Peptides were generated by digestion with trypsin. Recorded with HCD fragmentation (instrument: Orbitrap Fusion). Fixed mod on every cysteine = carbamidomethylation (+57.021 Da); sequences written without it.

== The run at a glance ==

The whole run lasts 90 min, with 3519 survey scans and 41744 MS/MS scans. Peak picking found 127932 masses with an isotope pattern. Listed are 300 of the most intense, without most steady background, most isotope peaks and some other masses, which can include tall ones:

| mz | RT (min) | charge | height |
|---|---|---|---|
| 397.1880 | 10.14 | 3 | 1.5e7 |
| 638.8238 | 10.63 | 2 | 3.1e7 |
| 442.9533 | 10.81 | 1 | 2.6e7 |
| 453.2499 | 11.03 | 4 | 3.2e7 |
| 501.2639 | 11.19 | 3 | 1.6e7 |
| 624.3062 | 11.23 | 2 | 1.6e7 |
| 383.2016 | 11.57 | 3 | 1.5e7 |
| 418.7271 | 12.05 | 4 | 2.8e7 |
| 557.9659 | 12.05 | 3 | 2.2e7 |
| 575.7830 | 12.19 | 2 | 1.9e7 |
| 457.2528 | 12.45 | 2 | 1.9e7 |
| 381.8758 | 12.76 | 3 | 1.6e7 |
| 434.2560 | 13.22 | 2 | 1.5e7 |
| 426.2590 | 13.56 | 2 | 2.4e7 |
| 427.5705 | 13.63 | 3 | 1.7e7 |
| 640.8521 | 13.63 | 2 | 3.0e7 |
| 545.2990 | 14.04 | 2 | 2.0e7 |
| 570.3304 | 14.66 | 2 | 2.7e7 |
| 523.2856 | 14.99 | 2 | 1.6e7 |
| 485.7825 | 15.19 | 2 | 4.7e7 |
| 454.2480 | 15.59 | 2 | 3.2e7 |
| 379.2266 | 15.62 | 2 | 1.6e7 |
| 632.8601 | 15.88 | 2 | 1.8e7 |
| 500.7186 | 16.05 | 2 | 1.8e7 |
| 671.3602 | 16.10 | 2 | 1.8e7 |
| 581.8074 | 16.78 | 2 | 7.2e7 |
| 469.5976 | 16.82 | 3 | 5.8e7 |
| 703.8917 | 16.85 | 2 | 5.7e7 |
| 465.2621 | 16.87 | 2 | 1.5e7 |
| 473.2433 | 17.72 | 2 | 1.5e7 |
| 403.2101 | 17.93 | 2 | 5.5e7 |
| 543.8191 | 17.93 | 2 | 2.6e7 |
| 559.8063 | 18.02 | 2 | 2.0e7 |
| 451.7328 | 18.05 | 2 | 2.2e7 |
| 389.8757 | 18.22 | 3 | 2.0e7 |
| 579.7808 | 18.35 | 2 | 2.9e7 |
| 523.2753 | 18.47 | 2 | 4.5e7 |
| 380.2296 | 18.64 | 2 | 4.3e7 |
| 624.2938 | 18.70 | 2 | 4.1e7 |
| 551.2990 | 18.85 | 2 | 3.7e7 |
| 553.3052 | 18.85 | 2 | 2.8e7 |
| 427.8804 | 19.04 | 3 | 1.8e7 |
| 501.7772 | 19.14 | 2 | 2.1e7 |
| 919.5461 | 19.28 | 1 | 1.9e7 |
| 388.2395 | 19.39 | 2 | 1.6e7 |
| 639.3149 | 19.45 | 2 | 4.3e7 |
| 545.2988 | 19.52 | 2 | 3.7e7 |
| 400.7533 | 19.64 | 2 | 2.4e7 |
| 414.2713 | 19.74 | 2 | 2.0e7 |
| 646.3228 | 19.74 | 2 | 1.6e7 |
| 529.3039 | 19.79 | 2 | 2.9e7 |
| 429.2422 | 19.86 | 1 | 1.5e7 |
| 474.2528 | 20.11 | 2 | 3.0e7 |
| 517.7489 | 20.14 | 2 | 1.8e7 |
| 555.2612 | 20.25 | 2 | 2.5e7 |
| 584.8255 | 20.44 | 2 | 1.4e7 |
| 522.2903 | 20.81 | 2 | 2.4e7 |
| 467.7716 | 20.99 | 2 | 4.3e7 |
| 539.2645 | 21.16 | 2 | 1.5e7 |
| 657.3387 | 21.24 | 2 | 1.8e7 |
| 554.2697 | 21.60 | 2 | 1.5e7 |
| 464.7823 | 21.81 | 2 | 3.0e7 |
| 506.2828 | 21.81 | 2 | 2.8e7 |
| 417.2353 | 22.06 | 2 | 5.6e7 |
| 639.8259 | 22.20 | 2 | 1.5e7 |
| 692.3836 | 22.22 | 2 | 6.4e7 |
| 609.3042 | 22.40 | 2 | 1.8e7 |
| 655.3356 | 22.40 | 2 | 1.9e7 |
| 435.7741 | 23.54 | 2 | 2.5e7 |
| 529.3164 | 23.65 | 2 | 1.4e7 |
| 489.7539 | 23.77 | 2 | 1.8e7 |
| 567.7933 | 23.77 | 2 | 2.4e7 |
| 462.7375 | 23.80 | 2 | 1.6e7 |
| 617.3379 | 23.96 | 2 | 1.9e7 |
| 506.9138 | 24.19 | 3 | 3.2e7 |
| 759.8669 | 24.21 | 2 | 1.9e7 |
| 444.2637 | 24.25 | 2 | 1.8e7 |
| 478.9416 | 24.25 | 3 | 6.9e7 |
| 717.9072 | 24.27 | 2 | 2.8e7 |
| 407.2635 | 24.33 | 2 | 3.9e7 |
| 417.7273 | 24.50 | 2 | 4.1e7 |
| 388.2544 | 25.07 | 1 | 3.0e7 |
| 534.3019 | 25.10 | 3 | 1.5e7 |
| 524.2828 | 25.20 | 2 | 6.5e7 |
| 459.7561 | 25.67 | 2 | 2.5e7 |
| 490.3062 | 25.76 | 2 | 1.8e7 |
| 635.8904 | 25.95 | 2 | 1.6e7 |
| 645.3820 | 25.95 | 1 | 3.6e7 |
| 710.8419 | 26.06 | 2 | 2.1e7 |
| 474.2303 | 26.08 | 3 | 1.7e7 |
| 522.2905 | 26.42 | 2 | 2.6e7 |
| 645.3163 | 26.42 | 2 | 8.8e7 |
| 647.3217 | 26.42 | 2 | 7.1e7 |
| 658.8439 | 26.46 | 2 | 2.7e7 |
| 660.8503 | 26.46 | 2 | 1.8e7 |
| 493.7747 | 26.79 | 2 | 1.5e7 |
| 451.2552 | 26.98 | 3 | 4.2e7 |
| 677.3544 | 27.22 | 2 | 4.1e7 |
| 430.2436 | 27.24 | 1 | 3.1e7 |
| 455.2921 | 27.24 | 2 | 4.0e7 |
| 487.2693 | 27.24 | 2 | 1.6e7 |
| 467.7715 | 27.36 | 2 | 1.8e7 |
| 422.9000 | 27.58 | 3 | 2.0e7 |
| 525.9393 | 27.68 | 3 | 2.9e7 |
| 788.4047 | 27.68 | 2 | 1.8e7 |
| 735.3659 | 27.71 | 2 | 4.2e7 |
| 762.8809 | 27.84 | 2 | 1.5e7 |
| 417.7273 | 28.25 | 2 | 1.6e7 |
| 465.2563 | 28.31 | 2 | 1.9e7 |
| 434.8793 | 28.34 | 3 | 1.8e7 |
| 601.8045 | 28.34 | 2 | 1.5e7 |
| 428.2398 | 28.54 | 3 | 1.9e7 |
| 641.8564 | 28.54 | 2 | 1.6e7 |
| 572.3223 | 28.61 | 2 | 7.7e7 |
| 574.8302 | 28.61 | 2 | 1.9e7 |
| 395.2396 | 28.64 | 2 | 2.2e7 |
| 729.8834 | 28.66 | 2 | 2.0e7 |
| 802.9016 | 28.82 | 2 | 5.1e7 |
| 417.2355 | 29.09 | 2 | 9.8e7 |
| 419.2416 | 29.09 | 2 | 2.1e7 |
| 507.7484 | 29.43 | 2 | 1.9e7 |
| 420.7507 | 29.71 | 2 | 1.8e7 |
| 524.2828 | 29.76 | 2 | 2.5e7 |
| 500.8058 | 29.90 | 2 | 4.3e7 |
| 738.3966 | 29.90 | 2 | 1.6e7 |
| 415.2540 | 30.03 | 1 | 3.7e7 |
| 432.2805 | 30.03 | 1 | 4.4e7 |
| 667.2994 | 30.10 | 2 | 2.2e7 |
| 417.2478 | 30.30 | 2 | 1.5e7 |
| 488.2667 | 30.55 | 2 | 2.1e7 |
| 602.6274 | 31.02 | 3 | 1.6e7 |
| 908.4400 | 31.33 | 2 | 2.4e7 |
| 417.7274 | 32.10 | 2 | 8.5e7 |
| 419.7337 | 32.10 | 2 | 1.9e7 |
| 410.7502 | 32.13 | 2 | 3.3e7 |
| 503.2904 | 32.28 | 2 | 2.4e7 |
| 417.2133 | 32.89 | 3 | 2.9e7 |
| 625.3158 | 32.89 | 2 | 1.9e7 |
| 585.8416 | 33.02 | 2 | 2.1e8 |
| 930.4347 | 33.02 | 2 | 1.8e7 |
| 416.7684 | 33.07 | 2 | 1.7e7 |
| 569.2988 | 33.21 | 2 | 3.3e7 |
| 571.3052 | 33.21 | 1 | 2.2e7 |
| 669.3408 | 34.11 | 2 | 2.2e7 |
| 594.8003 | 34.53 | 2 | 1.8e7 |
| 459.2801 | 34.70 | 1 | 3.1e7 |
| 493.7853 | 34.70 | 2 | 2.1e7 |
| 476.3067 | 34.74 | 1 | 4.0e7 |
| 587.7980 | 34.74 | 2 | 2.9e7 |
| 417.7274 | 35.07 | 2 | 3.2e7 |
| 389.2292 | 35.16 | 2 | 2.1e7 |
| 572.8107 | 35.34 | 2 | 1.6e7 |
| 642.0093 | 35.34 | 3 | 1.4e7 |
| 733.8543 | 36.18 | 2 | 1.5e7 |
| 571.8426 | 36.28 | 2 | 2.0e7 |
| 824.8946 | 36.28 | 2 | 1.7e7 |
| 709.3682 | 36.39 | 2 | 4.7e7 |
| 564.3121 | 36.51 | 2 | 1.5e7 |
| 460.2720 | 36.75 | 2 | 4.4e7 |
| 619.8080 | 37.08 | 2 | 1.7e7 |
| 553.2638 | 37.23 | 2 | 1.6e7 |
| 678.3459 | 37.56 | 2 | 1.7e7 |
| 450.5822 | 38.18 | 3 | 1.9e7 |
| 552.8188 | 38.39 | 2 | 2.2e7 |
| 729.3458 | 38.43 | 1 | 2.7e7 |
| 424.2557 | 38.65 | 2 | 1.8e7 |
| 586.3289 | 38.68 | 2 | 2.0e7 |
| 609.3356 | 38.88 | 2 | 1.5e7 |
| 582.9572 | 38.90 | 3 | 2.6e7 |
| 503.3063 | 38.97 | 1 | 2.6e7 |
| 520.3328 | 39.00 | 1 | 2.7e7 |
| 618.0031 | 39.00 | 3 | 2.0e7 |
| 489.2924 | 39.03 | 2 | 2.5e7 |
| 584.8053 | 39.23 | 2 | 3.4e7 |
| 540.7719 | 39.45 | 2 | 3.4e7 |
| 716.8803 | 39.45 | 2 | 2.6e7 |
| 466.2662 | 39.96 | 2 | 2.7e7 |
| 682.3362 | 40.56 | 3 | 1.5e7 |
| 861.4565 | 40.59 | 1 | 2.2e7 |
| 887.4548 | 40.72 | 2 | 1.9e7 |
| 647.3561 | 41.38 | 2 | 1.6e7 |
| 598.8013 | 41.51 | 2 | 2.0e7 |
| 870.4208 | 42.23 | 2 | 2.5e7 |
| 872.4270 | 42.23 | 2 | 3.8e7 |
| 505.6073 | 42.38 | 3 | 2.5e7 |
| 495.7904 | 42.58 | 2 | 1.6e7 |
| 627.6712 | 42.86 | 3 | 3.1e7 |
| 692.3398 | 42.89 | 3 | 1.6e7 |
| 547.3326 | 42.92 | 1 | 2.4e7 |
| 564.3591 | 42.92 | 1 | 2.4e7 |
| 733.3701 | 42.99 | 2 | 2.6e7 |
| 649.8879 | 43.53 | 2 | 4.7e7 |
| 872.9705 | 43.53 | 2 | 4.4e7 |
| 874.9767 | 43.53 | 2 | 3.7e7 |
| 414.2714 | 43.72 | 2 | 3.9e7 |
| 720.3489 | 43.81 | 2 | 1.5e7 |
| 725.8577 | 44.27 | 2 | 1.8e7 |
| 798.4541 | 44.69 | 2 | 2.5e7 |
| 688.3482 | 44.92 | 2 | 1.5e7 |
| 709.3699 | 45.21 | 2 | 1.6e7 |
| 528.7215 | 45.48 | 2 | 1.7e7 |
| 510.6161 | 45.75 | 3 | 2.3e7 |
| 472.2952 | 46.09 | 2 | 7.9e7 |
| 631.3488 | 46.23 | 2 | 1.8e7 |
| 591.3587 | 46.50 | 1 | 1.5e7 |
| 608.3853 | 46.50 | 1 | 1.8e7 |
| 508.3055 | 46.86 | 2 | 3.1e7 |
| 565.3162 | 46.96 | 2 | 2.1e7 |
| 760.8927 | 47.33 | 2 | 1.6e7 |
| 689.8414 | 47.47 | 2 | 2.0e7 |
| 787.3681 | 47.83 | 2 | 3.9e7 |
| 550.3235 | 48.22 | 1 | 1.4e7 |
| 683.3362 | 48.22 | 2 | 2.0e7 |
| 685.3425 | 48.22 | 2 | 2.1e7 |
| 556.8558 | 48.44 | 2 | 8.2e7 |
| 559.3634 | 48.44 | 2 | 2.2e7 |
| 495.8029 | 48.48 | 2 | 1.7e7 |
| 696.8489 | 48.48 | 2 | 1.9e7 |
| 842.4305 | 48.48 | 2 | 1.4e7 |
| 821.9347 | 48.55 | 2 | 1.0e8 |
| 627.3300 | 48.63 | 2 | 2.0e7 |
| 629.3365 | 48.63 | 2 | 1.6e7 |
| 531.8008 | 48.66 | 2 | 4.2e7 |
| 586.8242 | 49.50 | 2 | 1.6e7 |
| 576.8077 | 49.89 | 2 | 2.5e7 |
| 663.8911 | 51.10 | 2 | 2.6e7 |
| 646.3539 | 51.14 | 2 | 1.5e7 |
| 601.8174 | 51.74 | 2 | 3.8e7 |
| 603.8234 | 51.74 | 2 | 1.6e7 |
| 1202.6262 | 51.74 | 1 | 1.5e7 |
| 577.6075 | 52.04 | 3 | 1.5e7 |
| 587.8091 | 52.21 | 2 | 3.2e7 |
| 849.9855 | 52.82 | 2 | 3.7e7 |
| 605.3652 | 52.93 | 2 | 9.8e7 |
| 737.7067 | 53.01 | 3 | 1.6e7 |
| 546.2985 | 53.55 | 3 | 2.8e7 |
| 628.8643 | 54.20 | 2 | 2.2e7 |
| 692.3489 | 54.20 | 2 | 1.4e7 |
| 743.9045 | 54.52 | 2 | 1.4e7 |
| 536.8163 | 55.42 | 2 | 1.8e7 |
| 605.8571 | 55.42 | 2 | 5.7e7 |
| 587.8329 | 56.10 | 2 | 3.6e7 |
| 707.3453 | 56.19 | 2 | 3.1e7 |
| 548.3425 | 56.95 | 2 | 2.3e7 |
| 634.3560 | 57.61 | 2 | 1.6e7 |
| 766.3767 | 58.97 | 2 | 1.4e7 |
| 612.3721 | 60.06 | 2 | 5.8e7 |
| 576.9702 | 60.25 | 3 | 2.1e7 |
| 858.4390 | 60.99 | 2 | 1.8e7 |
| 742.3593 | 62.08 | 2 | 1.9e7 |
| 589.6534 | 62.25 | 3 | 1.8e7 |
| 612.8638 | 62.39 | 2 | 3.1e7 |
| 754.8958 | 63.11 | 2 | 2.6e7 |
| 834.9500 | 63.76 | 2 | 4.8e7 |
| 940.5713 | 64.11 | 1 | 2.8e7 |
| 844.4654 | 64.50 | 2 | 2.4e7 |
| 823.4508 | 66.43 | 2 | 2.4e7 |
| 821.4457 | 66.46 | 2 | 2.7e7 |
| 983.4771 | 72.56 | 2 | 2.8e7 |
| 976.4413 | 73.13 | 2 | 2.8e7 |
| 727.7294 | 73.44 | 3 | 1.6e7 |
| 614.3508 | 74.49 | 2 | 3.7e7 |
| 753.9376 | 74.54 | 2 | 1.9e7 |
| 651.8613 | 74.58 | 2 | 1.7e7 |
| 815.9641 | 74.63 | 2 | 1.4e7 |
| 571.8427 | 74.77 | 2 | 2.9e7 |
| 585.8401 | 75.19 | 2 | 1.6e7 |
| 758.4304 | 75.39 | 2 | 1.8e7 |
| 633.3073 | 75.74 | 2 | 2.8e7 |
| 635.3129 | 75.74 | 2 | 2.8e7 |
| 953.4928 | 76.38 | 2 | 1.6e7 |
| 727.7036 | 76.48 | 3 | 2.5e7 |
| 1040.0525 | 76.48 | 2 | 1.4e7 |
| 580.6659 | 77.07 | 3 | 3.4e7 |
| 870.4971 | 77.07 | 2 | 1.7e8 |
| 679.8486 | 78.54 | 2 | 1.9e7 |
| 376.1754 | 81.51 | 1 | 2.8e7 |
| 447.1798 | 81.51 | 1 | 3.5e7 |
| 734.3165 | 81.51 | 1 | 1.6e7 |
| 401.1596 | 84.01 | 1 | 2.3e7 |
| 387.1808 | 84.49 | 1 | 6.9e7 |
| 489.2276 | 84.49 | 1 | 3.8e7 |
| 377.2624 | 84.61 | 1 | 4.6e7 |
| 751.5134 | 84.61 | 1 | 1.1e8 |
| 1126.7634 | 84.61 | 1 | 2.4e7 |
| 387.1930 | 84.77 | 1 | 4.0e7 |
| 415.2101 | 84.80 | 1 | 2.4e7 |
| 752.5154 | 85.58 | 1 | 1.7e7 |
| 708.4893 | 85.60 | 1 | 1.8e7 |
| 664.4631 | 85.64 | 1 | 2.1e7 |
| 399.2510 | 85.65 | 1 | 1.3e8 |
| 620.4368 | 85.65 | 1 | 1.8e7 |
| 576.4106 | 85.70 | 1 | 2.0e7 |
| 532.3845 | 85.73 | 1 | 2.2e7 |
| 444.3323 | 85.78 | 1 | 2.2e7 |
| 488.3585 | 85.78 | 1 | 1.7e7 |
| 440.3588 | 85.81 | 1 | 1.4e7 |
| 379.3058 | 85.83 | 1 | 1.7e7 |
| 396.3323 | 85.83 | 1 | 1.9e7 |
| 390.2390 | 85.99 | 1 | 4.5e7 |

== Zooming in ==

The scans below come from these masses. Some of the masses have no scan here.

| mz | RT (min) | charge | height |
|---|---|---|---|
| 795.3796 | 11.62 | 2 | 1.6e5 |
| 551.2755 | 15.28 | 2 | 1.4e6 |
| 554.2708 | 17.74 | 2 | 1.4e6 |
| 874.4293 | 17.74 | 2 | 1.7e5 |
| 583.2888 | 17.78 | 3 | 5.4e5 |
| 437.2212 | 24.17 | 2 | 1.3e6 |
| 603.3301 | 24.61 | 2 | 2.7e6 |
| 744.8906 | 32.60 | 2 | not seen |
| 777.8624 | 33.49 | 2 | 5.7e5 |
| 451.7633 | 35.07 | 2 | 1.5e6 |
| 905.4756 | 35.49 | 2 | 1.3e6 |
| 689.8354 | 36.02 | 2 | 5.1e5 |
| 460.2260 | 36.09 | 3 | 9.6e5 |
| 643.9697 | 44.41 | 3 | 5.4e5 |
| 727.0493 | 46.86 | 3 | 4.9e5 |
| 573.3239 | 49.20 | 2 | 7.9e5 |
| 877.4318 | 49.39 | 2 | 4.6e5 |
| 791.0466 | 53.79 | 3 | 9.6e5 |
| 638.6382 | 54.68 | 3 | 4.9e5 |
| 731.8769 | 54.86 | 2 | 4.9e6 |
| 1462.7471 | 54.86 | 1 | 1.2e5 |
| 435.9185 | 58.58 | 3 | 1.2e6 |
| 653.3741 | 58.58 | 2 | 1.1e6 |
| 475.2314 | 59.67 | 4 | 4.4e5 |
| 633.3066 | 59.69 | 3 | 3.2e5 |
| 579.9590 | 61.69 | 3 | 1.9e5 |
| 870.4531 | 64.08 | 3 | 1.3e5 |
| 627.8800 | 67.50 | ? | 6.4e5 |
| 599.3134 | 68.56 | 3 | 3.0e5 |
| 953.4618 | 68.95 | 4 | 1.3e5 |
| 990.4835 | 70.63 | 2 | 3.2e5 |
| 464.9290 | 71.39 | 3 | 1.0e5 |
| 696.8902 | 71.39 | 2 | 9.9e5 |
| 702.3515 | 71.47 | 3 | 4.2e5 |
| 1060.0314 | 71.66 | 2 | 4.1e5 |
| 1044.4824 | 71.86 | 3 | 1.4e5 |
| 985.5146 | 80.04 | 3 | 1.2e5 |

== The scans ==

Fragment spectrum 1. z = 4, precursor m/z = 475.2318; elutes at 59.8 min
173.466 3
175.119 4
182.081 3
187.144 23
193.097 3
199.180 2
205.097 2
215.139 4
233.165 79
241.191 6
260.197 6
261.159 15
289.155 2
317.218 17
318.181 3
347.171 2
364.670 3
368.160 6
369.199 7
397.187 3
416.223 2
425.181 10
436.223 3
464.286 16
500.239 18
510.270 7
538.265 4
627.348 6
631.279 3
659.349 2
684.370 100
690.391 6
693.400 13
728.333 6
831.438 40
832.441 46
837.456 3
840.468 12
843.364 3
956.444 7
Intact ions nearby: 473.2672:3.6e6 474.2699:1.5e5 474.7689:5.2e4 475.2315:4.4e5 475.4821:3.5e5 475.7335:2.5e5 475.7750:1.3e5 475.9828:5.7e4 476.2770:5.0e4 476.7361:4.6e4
Candidate: TLIDSLHEFNPMMGHR
ID confidence: very likely, 90%
Not ruled out: none in contention
Peaks accounted for:
* 175.119 = y1
* 369.199 = y3
* 500.239 = y4
* 631.279 = y5
* 728.333 = y6
* 364.670 = y6^2
* 215.139 = b2
* 187.144 = a2

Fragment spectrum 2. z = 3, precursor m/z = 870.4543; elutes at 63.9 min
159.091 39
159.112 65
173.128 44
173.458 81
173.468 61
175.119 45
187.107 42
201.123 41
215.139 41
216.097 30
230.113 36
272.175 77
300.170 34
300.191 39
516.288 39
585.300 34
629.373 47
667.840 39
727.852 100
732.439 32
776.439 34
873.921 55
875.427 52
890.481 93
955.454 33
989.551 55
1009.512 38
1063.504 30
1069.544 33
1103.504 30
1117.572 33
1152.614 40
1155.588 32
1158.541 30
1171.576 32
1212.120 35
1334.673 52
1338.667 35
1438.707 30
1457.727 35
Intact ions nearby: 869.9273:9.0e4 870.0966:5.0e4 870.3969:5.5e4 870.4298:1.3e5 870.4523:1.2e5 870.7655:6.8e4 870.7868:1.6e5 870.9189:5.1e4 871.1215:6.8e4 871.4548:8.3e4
Candidate: SVIYLRPENAQGEYVNFLNVQR
ID confidence: near certain, 99%
Not ruled out: none in contention
Peaks accounted for:
* 175.119 = y1
* 516.288 = y4
* 629.373 = y5
* 776.439 = y6
* 890.481 = y7
* 989.551 = y8
* 1152.614 = y9
* 1338.667 = y11
* 1155.588 = y19^2
* 1212.120 = y20^2
* 187.107 = b2
* 300.191 = b3
* 732.439 = b6
* 1457.727 = b13
* 159.112 = a2

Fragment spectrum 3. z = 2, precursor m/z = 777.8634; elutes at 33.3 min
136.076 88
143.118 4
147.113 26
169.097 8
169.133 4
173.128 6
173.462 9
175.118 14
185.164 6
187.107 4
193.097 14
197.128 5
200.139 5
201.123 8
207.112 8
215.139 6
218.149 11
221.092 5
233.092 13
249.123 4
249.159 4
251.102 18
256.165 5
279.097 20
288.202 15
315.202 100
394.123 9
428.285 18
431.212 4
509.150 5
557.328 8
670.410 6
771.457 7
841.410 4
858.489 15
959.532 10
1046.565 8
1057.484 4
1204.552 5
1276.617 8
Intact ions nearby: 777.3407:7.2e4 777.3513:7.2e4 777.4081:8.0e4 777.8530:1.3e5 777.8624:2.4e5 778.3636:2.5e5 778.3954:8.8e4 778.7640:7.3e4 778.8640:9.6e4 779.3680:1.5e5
Candidate: YDDDSTSTLEIPAK
ID confidence: near certain, 99%
Not ruled out: none in contention
Peaks accounted for:
* 147.113 = y1
* 218.149 = y2
* 315.202 = y3
* 428.285 = y4
* 557.328 = y5
* 670.410 = y6
* 771.457 = y7
* 858.489 = y8
* 959.532 = y9
* 1046.565 = y10
* 1276.617 = y12
* 279.097 = b2
* 394.123 = b3
* 509.150 = b4
* 200.139 = y2-H2O
* 201.123 = y2-NH3
* 251.102 = a2
* 169.097 = internal-PA
* 197.128 = internal-TL-H2O
* 215.139 = internal-TL
* 431.212 = internal-STLE
* 136.076 = imm Y

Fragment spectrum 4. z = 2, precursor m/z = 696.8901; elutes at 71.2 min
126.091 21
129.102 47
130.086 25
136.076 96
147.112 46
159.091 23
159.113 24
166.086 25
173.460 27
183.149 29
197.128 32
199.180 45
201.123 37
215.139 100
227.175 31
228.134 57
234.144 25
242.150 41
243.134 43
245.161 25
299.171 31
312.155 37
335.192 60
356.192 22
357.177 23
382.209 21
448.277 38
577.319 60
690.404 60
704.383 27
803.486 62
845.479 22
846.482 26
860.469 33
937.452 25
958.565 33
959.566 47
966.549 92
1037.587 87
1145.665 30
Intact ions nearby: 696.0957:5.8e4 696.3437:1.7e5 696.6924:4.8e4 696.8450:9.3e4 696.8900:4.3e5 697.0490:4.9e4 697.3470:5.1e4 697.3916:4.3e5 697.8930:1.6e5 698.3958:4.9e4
Candidate: GGLQAYLIEITSK
ID confidence: near certain, 99%
Not ruled out: none in contention
Peaks accounted for:
* 147.112 = y1
* 234.144 = y2
* 335.192 = y3
* 448.277 = y4
* 577.319 = y5
* 690.404 = y6
* 803.486 = y7
* 966.549 = y8
* 1037.587 = y9
* 228.134 = b3
* 356.192 = b4
* 129.102 = y1-H2O
* 130.086 = y1-NH3
* 197.128 = internal-IT-H2O
* 199.180 = internal-LI-CO
* 215.139 = internal-IT
* 227.175 = internal-LI
* 242.150 = internal-LQ
* 243.134 = internal-IE
* 299.171 = internal-GLQ
* 136.076 = imm Y

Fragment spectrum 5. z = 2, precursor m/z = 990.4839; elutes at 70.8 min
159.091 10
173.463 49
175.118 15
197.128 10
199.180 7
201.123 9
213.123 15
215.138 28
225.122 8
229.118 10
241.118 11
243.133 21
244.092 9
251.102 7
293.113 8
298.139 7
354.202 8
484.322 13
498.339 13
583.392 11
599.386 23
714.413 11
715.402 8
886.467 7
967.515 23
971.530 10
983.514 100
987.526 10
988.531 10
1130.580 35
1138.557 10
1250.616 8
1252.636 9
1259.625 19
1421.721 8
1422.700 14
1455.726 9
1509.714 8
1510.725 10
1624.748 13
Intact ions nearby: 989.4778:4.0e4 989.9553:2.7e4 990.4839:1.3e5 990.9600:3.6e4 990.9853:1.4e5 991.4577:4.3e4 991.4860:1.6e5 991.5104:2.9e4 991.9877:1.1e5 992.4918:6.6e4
Candidate: DLLTEYDYPGDDVPVIR
ID confidence: very likely, 90%
Not ruled out: none in contention
Peaks accounted for:
* 175.118 = y1
* 484.322 = y4
* 583.392 = y5
* 967.515 = y9
* 1130.580 = y10
* 229.118 = b2
* 201.123 = a2

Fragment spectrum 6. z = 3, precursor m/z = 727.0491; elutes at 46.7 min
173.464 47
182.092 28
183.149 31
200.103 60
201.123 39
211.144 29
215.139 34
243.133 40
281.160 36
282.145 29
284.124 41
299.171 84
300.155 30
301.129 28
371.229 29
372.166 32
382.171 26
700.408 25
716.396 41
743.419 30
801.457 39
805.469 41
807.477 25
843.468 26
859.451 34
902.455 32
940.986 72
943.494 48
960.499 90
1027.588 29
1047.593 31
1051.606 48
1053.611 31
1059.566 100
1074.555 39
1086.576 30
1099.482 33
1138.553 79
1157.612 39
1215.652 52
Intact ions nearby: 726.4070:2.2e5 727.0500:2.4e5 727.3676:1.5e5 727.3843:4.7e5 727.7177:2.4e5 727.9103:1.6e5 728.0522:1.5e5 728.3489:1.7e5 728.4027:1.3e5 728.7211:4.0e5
Candidate: QAVPLINPHAPLVGTGM(+15.99)EYR
ID confidence: long shot, 30%
Not ruled out: QAVPLINPHAPIVGTGM(+15.99)EYR - long shot, 30%
Peaks accounted for, assuming the first:
* 1138.553 = y10
* 940.986 = y17^2
* 200.103 = b2
* 299.171 = b3
* 1074.555 = y10-CH4SO
* 182.092 = b2-H2O
* 281.160 = b3-H2O
* 282.145 = b3-NH3
* 371.229 = internal-LVGT

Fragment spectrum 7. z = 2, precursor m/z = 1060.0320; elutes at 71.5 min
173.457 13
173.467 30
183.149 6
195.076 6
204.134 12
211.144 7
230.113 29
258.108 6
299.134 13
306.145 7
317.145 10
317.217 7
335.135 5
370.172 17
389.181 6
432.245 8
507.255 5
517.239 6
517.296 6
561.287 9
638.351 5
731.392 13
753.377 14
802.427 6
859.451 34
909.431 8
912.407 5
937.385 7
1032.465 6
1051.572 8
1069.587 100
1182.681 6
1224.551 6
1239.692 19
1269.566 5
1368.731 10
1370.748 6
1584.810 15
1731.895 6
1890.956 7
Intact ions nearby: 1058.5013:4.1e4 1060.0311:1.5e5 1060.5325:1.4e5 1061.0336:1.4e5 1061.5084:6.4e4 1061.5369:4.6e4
Candidate: no reliable match

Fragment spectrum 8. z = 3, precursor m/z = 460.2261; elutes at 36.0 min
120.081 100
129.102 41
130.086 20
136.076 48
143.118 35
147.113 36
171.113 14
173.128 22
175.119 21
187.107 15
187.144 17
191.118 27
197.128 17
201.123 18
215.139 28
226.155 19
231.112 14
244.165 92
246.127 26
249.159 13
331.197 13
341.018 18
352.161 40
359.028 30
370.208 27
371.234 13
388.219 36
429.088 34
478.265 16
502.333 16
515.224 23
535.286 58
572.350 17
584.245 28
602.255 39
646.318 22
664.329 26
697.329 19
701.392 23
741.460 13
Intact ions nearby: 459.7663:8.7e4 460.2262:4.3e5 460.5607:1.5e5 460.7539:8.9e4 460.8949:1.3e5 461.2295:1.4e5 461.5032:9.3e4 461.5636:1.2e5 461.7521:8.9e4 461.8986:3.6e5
Candidate: DVHYSIEFGSPK
ID confidence: near certain, 99%
Not ruled out: none in contention
Peaks accounted for:
* 147.113 = y1
* 244.165 = y2
* 331.197 = y3
* 388.219 = y4
* 535.286 = y5
* 664.329 = y6
* 352.161 = b3
* 515.224 = b4
* 602.255 = b5
* 129.102 = y1-H2O
* 130.086 = y1-NH3
* 226.155 = y2-H2O
* 370.208 = y4-H2O
* 646.318 = y6-H2O
* 584.245 = b5-H2O
* 697.329 = b6-H2O
* 187.107 = a2
* 173.128 = internal-SI-CO
* 201.123 = internal-SI
* 120.081 = imm F
* 136.076 = imm Y

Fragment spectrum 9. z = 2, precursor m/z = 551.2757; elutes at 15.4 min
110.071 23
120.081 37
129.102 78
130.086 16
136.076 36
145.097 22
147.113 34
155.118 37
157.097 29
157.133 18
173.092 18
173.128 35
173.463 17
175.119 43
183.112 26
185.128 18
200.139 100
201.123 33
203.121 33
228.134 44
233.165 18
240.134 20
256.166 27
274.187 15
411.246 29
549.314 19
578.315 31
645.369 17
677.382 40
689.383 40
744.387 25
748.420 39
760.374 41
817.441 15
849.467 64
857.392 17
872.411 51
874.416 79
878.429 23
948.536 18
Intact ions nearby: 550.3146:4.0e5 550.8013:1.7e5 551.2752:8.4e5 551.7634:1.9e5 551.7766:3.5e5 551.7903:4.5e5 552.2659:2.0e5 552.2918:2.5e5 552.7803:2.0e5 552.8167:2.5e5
Candidate: NLNSFDHVR
ID confidence: near certain, 99%
Not ruled out: none in contention
Peaks accounted for:
* 175.119 = y1
* 274.187 = y2
* 411.246 = y3
* 760.374 = y6
* 874.416 = y7
* 228.134 = b2
* 857.392 = y7-NH3
* 200.139 = a2
* 110.071 = imm H
* 120.081 = imm F

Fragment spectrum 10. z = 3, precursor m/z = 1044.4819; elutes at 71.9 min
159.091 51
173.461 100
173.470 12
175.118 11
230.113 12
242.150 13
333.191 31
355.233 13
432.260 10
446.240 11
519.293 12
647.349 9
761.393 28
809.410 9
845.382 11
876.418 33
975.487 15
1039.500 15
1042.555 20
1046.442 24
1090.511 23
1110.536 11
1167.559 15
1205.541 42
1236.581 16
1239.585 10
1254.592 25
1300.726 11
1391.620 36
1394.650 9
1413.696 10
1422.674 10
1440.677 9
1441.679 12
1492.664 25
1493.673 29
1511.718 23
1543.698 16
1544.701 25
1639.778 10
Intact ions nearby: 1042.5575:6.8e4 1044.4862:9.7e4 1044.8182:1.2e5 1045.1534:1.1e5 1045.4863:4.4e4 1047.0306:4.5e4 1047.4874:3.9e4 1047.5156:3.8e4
Candidate: VLDVTHGSTEAGSWAQTWDDVDGGSQVWK
ID confidence: near certain, 99%
Not ruled out: none in contention
Peaks accounted for:
* 333.191 = y2
* 432.260 = y3
* 647.349 = y5
* 761.393 = y7
* 876.418 = y8
* 975.487 = y9
* 1090.511 = y10
* 1205.541 = y11
* 1391.620 = y12
* 1492.664 = y13
* 809.410 = b8
* 1039.500 = b10
* 1110.536 = b11
* 1167.559 = b12
* 1254.592 = b13
* 1440.677 = b14
* 1511.718 = b15
* 1639.778 = b16
* 1236.581 = b13-H2O
* 1422.674 = b14-H2O
* 230.113 = internal-QT
* 159.091 = imm W
* 1441.679 = b14 13C
* 1493.673 = y13 13C

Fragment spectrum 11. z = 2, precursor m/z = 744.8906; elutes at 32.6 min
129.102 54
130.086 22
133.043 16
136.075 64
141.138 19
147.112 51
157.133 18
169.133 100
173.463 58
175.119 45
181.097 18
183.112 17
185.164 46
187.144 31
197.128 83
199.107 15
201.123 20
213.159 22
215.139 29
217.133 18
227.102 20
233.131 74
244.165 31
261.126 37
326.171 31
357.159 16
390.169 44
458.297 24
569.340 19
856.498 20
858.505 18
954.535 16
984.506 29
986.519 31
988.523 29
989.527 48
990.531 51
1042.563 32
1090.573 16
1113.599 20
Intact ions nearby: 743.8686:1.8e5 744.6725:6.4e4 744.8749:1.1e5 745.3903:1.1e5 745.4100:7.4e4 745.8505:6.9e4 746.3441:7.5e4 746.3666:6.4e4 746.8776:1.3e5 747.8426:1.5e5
Candidate: M(+15.99)IEINSVNNPTIK
ID confidence: very likely, 90%
Not ruled out: none in contention
Peaks accounted for:
* 147.112 = y1
* 458.297 = y4
* 986.519 = y9
* 261.126 = b2
* 390.169 = b3
* 129.102 = y1-H2O
* 130.086 = y1-NH3
* 197.128 = b2-CH4SO
* 326.171 = b3-CH4SO
* 233.131 = a2

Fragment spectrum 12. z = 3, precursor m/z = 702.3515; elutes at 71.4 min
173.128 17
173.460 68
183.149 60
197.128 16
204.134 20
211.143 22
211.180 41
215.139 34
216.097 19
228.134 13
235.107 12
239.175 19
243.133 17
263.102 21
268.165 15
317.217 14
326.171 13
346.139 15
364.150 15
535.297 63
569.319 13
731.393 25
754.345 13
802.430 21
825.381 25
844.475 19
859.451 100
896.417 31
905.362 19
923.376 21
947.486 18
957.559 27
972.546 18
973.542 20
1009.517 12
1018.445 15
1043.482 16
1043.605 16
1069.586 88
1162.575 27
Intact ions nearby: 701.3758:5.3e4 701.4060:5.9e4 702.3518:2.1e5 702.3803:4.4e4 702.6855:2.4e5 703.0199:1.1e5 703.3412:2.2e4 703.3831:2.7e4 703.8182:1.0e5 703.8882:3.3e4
Candidate: TQSAFSEDGLPIGAGLEDLGK
ID confidence: toss-up, 60%
Not ruled out: SQTAFSEDGLPIGAGLEDLGK - long shot, 30%
Peaks accounted for, assuming the first:
* 204.134 = y2
* 317.217 = y3
* 731.393 = y7
* 802.430 = y8
* 859.451 = y9
* 1069.586 = y11
* 535.297 = y11^2
* 923.376 = b9
* 905.362 = b9-H2O
* 1018.445 = b10-H2O
* 268.165 = internal-GLP
* 346.139 = internal-FSE-H2O
* 364.150 = internal-FSE

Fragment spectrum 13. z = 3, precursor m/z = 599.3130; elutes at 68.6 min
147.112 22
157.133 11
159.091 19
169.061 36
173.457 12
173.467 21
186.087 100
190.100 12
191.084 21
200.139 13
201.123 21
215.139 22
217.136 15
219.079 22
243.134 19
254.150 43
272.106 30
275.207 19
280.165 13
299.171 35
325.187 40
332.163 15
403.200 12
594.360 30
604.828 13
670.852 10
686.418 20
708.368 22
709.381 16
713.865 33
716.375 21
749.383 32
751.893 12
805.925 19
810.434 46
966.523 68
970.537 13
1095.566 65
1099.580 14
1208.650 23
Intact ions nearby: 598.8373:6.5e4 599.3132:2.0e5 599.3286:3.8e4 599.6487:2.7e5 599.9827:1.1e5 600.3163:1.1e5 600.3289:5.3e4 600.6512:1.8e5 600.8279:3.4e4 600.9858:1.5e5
Candidate: ANLASMIEGVTDGYVKK
ID confidence: near certain, 99%
Not ruled out: none in contention
Peaks accounted for:
* 147.112 = y1
* 275.207 = y2
* 594.360 = y5
* 709.381 = y6
* 810.434 = y7
* 966.523 = y9
* 1095.566 = y10
* 1208.650 = y11
* 604.828 = y11^2
* 713.865 = y13^2
* 749.383 = y14^2
* 805.925 = y15^2
* 186.087 = b2
* 299.171 = b3
* 169.061 = b2-NH3
* 191.084 = internal-SM-CO
* 201.123 = internal-VT
* 215.139 = internal-IE-CO
* 219.079 = internal-SM
* 243.134 = internal-IE
* 332.163 = internal-SMI
* 403.200 = internal-LASM

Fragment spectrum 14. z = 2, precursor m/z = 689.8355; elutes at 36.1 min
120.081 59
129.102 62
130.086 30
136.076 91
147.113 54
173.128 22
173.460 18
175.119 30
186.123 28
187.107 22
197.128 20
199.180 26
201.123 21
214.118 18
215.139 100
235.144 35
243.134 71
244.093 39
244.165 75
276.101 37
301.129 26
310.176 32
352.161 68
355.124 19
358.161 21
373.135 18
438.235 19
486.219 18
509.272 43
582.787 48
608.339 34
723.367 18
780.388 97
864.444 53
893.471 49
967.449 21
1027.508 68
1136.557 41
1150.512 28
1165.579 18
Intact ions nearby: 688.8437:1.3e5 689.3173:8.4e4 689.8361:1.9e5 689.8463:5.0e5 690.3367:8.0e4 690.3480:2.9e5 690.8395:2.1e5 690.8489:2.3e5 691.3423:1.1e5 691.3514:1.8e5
The same neutral mass as scan 8, at another charge and at about the same time. Shared peaks include scan 8's b3, y1 and y2.
Candidate: DVHYSIEFGSPK
ID confidence: very likely, 90%
Not ruled out: none in contention
Peaks accounted for:
* 147.113 = y1
* 244.165 = y2
* 864.444 = y8
* 1027.508 = y9
* 582.787 = y10^2
* 352.161 = b3
* 129.102 = y1-H2O
* 130.086 = y1-NH3
* 187.107 = a2
* 120.081 = imm F
* 136.076 = imm Y

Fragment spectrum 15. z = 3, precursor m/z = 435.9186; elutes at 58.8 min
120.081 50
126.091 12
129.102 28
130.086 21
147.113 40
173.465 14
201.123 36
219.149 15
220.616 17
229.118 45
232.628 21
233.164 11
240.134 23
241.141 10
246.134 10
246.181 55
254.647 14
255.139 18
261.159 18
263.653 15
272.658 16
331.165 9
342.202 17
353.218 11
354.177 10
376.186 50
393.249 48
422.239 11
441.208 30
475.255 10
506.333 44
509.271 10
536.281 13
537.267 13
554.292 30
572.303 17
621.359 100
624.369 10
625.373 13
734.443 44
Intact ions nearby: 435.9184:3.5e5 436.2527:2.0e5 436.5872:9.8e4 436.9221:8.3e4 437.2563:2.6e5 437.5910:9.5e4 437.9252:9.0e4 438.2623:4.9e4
Candidate: EKNSLIDLFVK
ID confidence: near certain, 99%
Not ruled out: none in contention
Peaks accounted for:
* 147.113 = y1
* 246.181 = y2
* 393.249 = y3
* 506.333 = y4
* 621.359 = y5
* 734.443 = y6
* 572.303 = b5
* 129.102 = y1-H2O
* 130.086 = y1-NH3
* 240.134 = b2-H2O
* 354.177 = b3-H2O
* 441.208 = b4-H2O
* 554.292 = b5-H2O
* 201.123 = internal-SL
* 229.118 = internal-ID
* 233.164 = internal-LF-CO
* 261.159 = internal-LF
* 342.202 = internal-LID
* 376.186 = internal-DLF
* 475.255 = internal-DLFV
* 120.081 = imm F

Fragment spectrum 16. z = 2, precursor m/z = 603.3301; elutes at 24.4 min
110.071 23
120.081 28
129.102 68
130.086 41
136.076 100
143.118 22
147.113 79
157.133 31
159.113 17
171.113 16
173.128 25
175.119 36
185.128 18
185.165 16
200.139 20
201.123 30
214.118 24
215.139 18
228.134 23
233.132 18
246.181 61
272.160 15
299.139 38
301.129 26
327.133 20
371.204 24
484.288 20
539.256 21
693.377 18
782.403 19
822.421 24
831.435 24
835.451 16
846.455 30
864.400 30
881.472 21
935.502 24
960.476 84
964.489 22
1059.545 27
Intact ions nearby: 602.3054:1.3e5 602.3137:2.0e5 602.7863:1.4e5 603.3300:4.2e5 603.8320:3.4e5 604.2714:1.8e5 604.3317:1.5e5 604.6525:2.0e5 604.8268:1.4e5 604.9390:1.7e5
Candidate: RVDIPSYEVK
ID confidence: near certain, 99%
Not ruled out: none in contention
Peaks accounted for:
* 147.113 = y1
* 246.181 = y2
* 835.451 = y7
* 371.204 = b3
* 484.288 = b4
* 831.435 = b7
* 960.476 = b8
* 1059.545 = b9
* 129.102 = y1-H2O
* 130.086 = y1-NH3
* 136.076 = imm Y

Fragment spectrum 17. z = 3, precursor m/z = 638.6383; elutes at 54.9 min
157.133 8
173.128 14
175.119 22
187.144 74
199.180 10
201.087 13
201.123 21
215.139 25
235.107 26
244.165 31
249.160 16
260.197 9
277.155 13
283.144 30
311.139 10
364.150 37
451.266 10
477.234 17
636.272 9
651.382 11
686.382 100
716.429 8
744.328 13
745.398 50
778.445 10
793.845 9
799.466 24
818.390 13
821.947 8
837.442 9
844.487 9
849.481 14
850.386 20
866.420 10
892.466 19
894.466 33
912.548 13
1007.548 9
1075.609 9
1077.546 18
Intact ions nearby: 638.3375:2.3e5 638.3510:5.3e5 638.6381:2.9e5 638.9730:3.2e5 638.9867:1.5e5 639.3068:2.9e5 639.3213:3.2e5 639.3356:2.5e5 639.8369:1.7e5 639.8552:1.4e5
Candidate: TLIDSLHEFNPMM(+15.99)GHR
ID confidence: toss-up, 45%
Not ruled out: TLIDSLHEFNPM(+15.99)MGHR - toss-up, 45%
Peaks accounted for, assuming the first:
* 175.119 = y1
* 744.328 = y6
* 636.272 = y10^2
* 793.845 = y13^2
* 850.386 = y14^2
* 215.139 = b2
* 364.150 = y6-NH3^2
* 818.390 = y14-CH4SO^2
* 187.144 = a2

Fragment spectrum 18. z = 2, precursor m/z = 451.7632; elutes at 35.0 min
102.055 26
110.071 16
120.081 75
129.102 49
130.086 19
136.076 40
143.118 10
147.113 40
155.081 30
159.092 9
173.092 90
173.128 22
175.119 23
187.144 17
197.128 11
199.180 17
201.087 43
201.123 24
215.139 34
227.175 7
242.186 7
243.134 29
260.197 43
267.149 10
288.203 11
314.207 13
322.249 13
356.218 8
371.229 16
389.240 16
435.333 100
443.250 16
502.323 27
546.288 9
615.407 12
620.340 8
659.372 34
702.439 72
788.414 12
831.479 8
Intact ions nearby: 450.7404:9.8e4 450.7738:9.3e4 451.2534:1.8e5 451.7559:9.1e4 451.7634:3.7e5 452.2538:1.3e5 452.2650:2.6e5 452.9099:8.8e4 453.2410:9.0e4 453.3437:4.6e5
Candidate: AESLLELK
ID confidence: near certain, 99%
Not ruled out: none in contention
Peaks accounted for:
* 147.113 = y1
* 260.197 = y2
* 389.240 = y3
* 502.323 = y4
* 615.407 = y5
* 702.439 = y6
* 831.479 = y7
* 201.087 = b2
* 129.102 = y1-H2O
* 130.086 = y1-NH3
* 242.186 = y2-H2O
* 371.229 = y3-H2O
* 173.092 = a2
* 443.250 = precursor-NH3^2
* 314.207 = internal-SLL
* 356.218 = internal-LLE
* 102.055 = imm E

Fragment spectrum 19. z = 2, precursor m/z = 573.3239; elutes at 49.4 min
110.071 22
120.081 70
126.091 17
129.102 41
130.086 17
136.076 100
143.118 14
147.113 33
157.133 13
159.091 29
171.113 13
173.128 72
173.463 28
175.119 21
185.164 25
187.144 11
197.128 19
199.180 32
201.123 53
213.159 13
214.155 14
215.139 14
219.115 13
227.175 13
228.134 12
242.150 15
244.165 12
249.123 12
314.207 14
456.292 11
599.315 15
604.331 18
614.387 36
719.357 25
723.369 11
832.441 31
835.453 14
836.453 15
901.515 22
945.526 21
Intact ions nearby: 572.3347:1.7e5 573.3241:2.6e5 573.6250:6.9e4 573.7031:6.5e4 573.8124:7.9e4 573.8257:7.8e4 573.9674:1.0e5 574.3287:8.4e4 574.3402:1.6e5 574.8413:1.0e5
Candidate: SLILDITQDK
ID confidence: near certain, 99%
Not ruled out: none in contention
Peaks accounted for:
* 147.113 = y1
* 604.331 = y5
* 719.357 = y6
* 832.441 = y7
* 945.526 = y8
* 201.123 = b2
* 314.207 = b3
* 129.102 = y1-H2O
* 130.086 = y1-NH3
* 173.128 = a2

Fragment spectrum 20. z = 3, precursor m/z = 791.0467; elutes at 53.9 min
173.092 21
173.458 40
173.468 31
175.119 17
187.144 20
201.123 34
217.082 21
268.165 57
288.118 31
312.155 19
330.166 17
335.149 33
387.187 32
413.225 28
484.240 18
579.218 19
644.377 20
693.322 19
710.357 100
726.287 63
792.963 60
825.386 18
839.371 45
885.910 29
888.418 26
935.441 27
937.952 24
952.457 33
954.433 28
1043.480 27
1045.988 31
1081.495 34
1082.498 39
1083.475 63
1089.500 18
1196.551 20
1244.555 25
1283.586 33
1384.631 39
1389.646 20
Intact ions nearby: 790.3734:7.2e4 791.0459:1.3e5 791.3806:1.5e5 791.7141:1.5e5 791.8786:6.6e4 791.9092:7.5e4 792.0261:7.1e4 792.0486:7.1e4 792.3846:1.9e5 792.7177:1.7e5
Candidate: ATISEVTGEVTSIEEDPAEHTR
ID confidence: near certain, 99%
Not ruled out: none in contention
Peaks accounted for:
* 175.119 = y1
* 413.225 = y3
* 710.357 = y6
* 825.386 = y7
* 954.433 = y8
* 1083.475 = y9
* 1196.551 = y10
* 1283.586 = y11
* 1384.631 = y12
* 885.910 = y16^2
* 935.441 = y17^2
* 1043.480 = y19^2
* 173.092 = b2
* 268.165 = b3-H2O
* 484.240 = b5-H2O
* 201.123 = internal-IS
* 217.082 = internal-SE
* 288.118 = internal-TGE
* 312.155 = internal-ISE-H2O
* 330.166 = internal-ISE
* 387.187 = internal-EVTG

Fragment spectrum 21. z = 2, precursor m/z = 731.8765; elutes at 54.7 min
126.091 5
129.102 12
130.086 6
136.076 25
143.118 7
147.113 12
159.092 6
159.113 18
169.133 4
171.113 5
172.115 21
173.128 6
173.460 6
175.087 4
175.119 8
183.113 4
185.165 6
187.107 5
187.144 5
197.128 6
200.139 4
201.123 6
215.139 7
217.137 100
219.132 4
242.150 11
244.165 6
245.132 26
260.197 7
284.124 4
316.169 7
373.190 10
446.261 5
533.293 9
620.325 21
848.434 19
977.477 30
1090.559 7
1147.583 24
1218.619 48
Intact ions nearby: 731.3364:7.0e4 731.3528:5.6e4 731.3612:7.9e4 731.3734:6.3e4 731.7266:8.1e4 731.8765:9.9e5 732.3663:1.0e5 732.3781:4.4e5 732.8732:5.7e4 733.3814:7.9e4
Candidate: MIAGLEDISSGELK
ID confidence: near certain, 99%
Not ruled out: none in contention
Peaks accounted for:
* 147.113 = y1
* 260.197 = y2
* 446.261 = y4
* 533.293 = y5
* 620.325 = y6
* 848.434 = y8
* 977.477 = y9
* 1090.559 = y10
* 1147.583 = y11
* 1218.619 = y12
* 245.132 = b2
* 316.169 = b3
* 373.190 = b4
* 129.102 = y1-H2O
* 130.086 = y1-NH3
* 217.137 = a2
* 143.118 = internal-GL-CO
* 171.113 = internal-GL
* 173.128 = internal-IS-CO
* 183.113 = internal-IS-H2O
* 201.123 = internal-IS
* 242.150 = internal-IAG

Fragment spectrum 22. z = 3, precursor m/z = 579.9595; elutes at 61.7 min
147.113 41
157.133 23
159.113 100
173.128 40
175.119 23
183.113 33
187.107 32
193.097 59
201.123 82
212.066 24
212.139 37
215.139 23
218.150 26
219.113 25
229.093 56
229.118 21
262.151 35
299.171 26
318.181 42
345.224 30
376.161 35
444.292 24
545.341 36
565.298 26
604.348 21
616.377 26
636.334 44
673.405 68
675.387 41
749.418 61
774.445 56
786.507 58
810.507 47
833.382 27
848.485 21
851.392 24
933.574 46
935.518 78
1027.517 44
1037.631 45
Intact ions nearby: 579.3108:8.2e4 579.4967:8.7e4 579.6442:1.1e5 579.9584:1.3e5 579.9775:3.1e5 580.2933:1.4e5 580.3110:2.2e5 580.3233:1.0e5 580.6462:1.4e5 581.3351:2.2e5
Candidate: LGNPGQYDAFAINMVK
ID confidence: toss-up, 60%
Not ruled out: none in contention
Peaks accounted for:
* 147.113 = y1
* 604.348 = y5
* 675.387 = y6

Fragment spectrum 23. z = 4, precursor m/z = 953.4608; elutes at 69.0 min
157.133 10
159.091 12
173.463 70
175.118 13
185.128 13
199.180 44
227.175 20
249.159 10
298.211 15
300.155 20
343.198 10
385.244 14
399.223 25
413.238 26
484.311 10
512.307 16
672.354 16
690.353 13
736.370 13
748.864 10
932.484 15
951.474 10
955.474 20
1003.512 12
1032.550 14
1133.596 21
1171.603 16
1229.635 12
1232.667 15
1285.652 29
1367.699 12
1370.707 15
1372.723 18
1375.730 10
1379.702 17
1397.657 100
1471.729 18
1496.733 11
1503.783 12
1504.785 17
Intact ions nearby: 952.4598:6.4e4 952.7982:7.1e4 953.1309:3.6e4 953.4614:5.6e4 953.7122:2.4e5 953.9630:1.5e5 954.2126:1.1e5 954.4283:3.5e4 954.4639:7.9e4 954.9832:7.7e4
Candidate: LITQLFGEHM(+15.99)YISNATGCSSIWGGPAATSPYTVHK
ID confidence: toss-up, 60%
Not ruled out: none in contention
Peaks accounted for:
* 932.484 = y8
* 1003.512 = y9
* 1171.603 = y11
* 1285.652 = y13
* 1471.729 = y14
* 736.370 = y14^2
* 227.175 = b2
* 199.180 = a2
* 343.198 = internal-ITQ
* 159.091 = imm W

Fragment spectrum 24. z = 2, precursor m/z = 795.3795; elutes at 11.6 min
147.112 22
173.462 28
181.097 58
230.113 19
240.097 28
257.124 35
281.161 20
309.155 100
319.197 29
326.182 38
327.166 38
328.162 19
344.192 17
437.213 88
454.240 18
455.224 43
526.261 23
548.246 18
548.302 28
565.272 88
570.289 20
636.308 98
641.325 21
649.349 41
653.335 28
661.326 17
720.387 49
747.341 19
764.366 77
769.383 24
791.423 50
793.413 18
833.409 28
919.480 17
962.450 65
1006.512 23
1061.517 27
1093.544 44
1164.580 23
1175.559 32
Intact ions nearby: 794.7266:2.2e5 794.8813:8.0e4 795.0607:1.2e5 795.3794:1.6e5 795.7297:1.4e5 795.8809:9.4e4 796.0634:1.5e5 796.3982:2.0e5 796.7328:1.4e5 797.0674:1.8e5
Candidate: SAQQNVETASAAQER
ID confidence: very likely, 90%
Not ruled out: none in contention
Peaks accounted for:
* 661.326 = y6
* 833.409 = y8
* 962.450 = y9
* 1061.517 = y10
* 1175.559 = y11

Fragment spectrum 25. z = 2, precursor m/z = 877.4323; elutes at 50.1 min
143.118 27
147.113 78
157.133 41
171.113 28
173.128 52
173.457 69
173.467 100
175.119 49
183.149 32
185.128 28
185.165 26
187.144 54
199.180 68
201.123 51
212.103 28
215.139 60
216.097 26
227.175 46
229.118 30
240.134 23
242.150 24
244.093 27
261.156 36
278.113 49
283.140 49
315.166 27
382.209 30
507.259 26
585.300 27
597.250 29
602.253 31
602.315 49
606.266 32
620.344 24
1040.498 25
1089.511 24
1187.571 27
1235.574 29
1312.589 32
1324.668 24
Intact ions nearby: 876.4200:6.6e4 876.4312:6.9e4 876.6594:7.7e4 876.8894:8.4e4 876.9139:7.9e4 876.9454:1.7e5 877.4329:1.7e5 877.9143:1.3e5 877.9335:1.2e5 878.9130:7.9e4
Candidate: LGNPGQYDAFAINM(+15.99)VK
ID confidence: very likely, 90%
Not ruled out: none in contention
Peaks accounted for:
* 147.113 = y1
* 507.259 = y4
* 620.344 = y5
* 1187.571 = y10
* 171.113 = b2
* 382.209 = b4
* 143.118 = a2

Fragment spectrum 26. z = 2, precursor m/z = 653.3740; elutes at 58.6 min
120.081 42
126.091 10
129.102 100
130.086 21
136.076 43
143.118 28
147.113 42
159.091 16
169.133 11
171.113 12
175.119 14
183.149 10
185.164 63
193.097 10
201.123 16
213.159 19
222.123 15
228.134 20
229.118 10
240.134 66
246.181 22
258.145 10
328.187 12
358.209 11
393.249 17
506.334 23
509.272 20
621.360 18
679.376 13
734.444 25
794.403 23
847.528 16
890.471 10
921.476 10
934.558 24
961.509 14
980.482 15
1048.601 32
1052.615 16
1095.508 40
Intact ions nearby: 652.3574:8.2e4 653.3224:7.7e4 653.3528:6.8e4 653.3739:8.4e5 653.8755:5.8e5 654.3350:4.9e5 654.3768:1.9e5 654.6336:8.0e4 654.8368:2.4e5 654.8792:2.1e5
Same neutral mass as scan 15, in a different charge state and at about the same time. Shared peaks include scan 15's y1, y2, y3, y4, y5 and y6.
Candidate: EKNSLIDLFVK
ID confidence: near certain, 99%
Not ruled out: none in contention
Peaks accounted for:
* 147.113 = y1
* 246.181 = y2
* 393.249 = y3
* 506.334 = y4
* 621.360 = y5
* 734.444 = y6
* 847.528 = y7
* 934.558 = y8
* 1048.601 = y9
* 258.145 = b2
* 129.102 = y1-H2O
* 130.086 = y1-NH3
* 240.134 = b2-H2O
* 120.081 = imm F

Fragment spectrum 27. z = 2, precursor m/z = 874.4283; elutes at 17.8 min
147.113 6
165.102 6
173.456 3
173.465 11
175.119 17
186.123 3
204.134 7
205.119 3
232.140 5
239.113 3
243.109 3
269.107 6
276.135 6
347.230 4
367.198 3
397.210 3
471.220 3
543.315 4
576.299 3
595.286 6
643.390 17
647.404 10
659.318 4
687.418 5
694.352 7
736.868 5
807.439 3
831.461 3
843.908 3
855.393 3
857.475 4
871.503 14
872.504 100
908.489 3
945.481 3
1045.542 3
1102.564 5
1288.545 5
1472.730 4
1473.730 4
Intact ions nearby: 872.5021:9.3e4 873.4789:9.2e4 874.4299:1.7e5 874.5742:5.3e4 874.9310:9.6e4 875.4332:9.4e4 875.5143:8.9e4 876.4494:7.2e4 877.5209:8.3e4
Candidate: FQGGANAGHTIVNNYGK
ID confidence: near certain, 99%
Not ruled out: none in contention
Peaks accounted for:
* 147.113 = y1
* 204.134 = y2
* 367.198 = y3
* 595.286 = y5
* 694.352 = y6
* 807.439 = y7
* 908.489 = y8
* 1045.542 = y9
* 1102.564 = y10
* 1472.730 = y15
* 736.868 = y15^2
* 276.135 = b2
* 471.220 = b10^2
* 186.123 = y2-H2O
* 1473.730 = y15 13C

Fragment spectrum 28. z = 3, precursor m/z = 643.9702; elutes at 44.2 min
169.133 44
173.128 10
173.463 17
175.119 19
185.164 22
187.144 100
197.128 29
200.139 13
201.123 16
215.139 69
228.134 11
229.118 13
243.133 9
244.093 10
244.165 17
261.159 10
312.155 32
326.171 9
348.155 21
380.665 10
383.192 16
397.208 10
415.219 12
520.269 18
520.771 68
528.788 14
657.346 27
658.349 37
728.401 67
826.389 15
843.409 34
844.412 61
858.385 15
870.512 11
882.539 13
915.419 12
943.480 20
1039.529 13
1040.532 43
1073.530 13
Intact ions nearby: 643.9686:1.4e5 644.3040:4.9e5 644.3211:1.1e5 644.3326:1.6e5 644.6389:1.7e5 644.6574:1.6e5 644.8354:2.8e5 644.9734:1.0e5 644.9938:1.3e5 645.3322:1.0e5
Relative to scan 1, this peptide measures about 31.99 Da heavier. The peaks in common include scan 1's b2 and y1. Shifted by that mass, divided by the ion's charge: that scan's y6^2 to 380.665.
Candidate: TLIDSLHEFNPM(+15.99)M(+15.99)GHR
ID confidence: toss-up, 60%
Not ruled out: none in contention
Peaks accounted for:
* 175.119 = y1
* 380.665 = y6^2
* 858.385 = y14^2
* 215.139 = b2
* 826.389 = y14-CH4SO^2
* 197.128 = b2-H2O
* 187.144 = a2

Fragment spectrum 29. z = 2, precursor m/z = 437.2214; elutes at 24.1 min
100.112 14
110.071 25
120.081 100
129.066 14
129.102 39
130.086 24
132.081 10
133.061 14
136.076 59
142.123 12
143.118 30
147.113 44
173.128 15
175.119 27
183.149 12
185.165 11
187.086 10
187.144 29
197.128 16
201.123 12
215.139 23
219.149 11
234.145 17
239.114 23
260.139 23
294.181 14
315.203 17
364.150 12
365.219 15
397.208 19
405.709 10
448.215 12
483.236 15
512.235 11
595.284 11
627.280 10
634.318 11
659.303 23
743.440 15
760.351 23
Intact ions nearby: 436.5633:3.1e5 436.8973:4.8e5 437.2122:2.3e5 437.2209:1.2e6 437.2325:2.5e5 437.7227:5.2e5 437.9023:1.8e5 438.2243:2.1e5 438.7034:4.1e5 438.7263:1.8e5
Candidate: ITFDYSK
ID confidence: very likely, 95%
Not ruled out: none in contention
Peaks accounted for:
* 147.113 = y1
* 234.145 = y2
* 397.208 = y3
* 512.235 = y4
* 659.303 = y5
* 760.351 = y6
* 215.139 = b2
* 129.102 = y1-H2O
* 130.086 = y1-NH3
* 197.128 = b2-H2O
* 187.144 = a2
* 364.150 = internal-TFD
* 120.081 = imm F
* 136.076 = imm Y

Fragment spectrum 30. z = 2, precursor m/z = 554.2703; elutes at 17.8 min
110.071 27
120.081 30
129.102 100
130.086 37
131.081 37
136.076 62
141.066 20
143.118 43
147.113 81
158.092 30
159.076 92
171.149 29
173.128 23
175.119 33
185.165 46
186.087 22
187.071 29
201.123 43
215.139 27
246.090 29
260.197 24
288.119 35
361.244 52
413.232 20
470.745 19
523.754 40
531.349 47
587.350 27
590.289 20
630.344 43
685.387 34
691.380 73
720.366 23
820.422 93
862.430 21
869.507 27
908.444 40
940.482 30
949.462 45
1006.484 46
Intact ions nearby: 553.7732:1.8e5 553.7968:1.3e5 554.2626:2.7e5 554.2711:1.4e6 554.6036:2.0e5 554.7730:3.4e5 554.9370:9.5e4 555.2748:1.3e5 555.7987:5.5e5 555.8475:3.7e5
Candidate: TGEECGLTIK
ID confidence: near certain, 99%
Not ruled out: none in contention
Peaks accounted for:
* 147.113 = y1
* 260.197 = y2
* 361.244 = y3
* 531.349 = y5
* 691.380 = y6
* 820.422 = y7
* 949.462 = y8
* 1006.484 = y9
* 159.076 = b2
* 288.119 = b3
* 129.102 = y1-H2O
* 130.086 = y1-NH3
* 141.066 = b2-H2O
* 131.081 = a2
* 187.071 = internal-GE
* 215.139 = internal-LT

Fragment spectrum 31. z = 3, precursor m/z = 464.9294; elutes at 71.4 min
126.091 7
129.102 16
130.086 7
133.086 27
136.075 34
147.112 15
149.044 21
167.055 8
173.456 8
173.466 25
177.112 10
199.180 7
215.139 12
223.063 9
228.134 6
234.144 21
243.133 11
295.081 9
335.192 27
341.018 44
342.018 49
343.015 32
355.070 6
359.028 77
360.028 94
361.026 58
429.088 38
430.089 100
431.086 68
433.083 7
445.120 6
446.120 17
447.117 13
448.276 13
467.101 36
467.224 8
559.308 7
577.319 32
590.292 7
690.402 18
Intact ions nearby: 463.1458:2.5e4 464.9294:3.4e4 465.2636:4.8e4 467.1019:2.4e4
Same neutral mass as scan 4, in a different charge state and at about the same time. Shared peaks include that scan's b3, y1, y2, y3, y4, y5 and y6.
Candidate: GGLQAYLIEITSK
ID confidence: near certain, 99%
Not ruled out: none in contention
Peaks accounted for:
* 147.112 = y1
* 234.144 = y2
* 335.192 = y3
* 448.276 = y4
* 577.319 = y5
* 690.402 = y6
* 228.134 = b3
* 590.292 = b6
* 129.102 = y1-H2O
* 130.086 = y1-NH3
* 559.308 = y5-H2O
* 136.075 = imm Y

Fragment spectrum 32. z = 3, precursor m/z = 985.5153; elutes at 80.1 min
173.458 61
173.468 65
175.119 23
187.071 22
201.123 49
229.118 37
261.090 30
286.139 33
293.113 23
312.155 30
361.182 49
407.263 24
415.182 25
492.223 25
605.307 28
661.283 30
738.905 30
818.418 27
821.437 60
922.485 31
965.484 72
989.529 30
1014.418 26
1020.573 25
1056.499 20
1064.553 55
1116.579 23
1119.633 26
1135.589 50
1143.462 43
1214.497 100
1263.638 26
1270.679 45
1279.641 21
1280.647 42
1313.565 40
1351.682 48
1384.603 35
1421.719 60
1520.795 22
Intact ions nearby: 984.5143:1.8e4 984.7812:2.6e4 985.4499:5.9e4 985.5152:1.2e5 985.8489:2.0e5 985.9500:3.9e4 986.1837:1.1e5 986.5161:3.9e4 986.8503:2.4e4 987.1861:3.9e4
Candidate: DLGEPPLVTPSSQIVGTQAVFNVLMGER
ID confidence: near certain, 99%
Not ruled out: none in contention
Peaks accounted for:
* 175.119 = y1
* 361.182 = y3
* 492.223 = y4
* 605.307 = y5
* 818.418 = y7
* 965.484 = y8
* 1064.553 = y9
* 1135.589 = y10
* 1263.638 = y11
* 1421.719 = y13
* 1520.795 = y14
* 1270.679 = y24^2
* 229.118 = b2
* 286.139 = b3
* 415.182 = b4
* 821.437 = b8
* 922.485 = b9
* 201.123 = a2
* 187.071 = internal-GE
* 407.263 = internal-PPLV

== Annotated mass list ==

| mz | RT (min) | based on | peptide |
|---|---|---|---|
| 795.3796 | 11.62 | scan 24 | SAQQNVETASAAQER |
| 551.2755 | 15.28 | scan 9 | NLNSFDHVR |
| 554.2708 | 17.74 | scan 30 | TGEECGLTIK |
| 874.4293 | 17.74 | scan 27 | FQGGANAGHTIVNNYGK |
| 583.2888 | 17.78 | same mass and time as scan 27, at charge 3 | FQGGANAGHTIVNNYGK |
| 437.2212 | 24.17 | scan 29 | ITFDYSK |
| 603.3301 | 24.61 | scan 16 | RVDIPSYEVK |
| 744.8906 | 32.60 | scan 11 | M(+15.99)IEINSVNNPTIK |
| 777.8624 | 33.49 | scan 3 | YDDDSTSTLEIPAK |
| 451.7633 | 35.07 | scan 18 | AESLLELK |
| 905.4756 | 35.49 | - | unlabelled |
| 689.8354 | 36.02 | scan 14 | DVHYSIEFGSPK |
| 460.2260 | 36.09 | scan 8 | DVHYSIEFGSPK |
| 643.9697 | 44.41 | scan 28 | TLIDSLHEFNPM(+15.99)M(+15.99)GHR (uncertain) |
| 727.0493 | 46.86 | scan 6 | QAVPLINPHAPLVGTGM(+15.99)EYR (only a guess) |
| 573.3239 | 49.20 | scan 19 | SLILDITQDK |
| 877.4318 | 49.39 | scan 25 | LGNPGQYDAFAINM(+15.99)VK |
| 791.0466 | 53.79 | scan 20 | ATISEVTGEVTSIEEDPAEHTR |
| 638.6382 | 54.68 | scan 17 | TLIDSLHEFNPMM(+15.99)GHR (site uncertain) |
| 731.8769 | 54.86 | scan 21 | MIAGLEDISSGELK |
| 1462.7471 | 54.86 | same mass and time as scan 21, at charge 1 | MIAGLEDISSGELK |
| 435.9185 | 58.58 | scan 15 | EKNSLIDLFVK |
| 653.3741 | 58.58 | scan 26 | EKNSLIDLFVK |
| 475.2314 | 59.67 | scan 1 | TLIDSLHEFNPMMGHR |
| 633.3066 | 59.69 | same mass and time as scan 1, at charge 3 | TLIDSLHEFNPMMGHR |
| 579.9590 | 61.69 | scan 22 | LGNPGQYDAFAINMVK (uncertain) |
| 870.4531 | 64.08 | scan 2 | SVIYLRPENAQGEYVNFLNVQR |
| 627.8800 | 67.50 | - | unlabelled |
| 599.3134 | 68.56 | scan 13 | ANLASMIEGVTDGYVKK |
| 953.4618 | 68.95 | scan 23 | LITQLFGEHM(+15.99)YISNATGCSSIWGGPAATSPYTVHK (uncertain) |
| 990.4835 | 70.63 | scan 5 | DLLTEYDYPGDDVPVIR |
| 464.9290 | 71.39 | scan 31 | GGLQAYLIEITSK |
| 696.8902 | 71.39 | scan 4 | GGLQAYLIEITSK |
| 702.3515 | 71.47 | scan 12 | TQSAFSEDGLPIGAGLEDLGK (uncertain) |
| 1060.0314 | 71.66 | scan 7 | unlabelled |
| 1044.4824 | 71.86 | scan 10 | VLDVTHGSTEAGSWAQTWDDVDGGSQVWK |
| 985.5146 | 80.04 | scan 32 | DLGEPPLVTPSSQIVGTQAVFNVLMGER |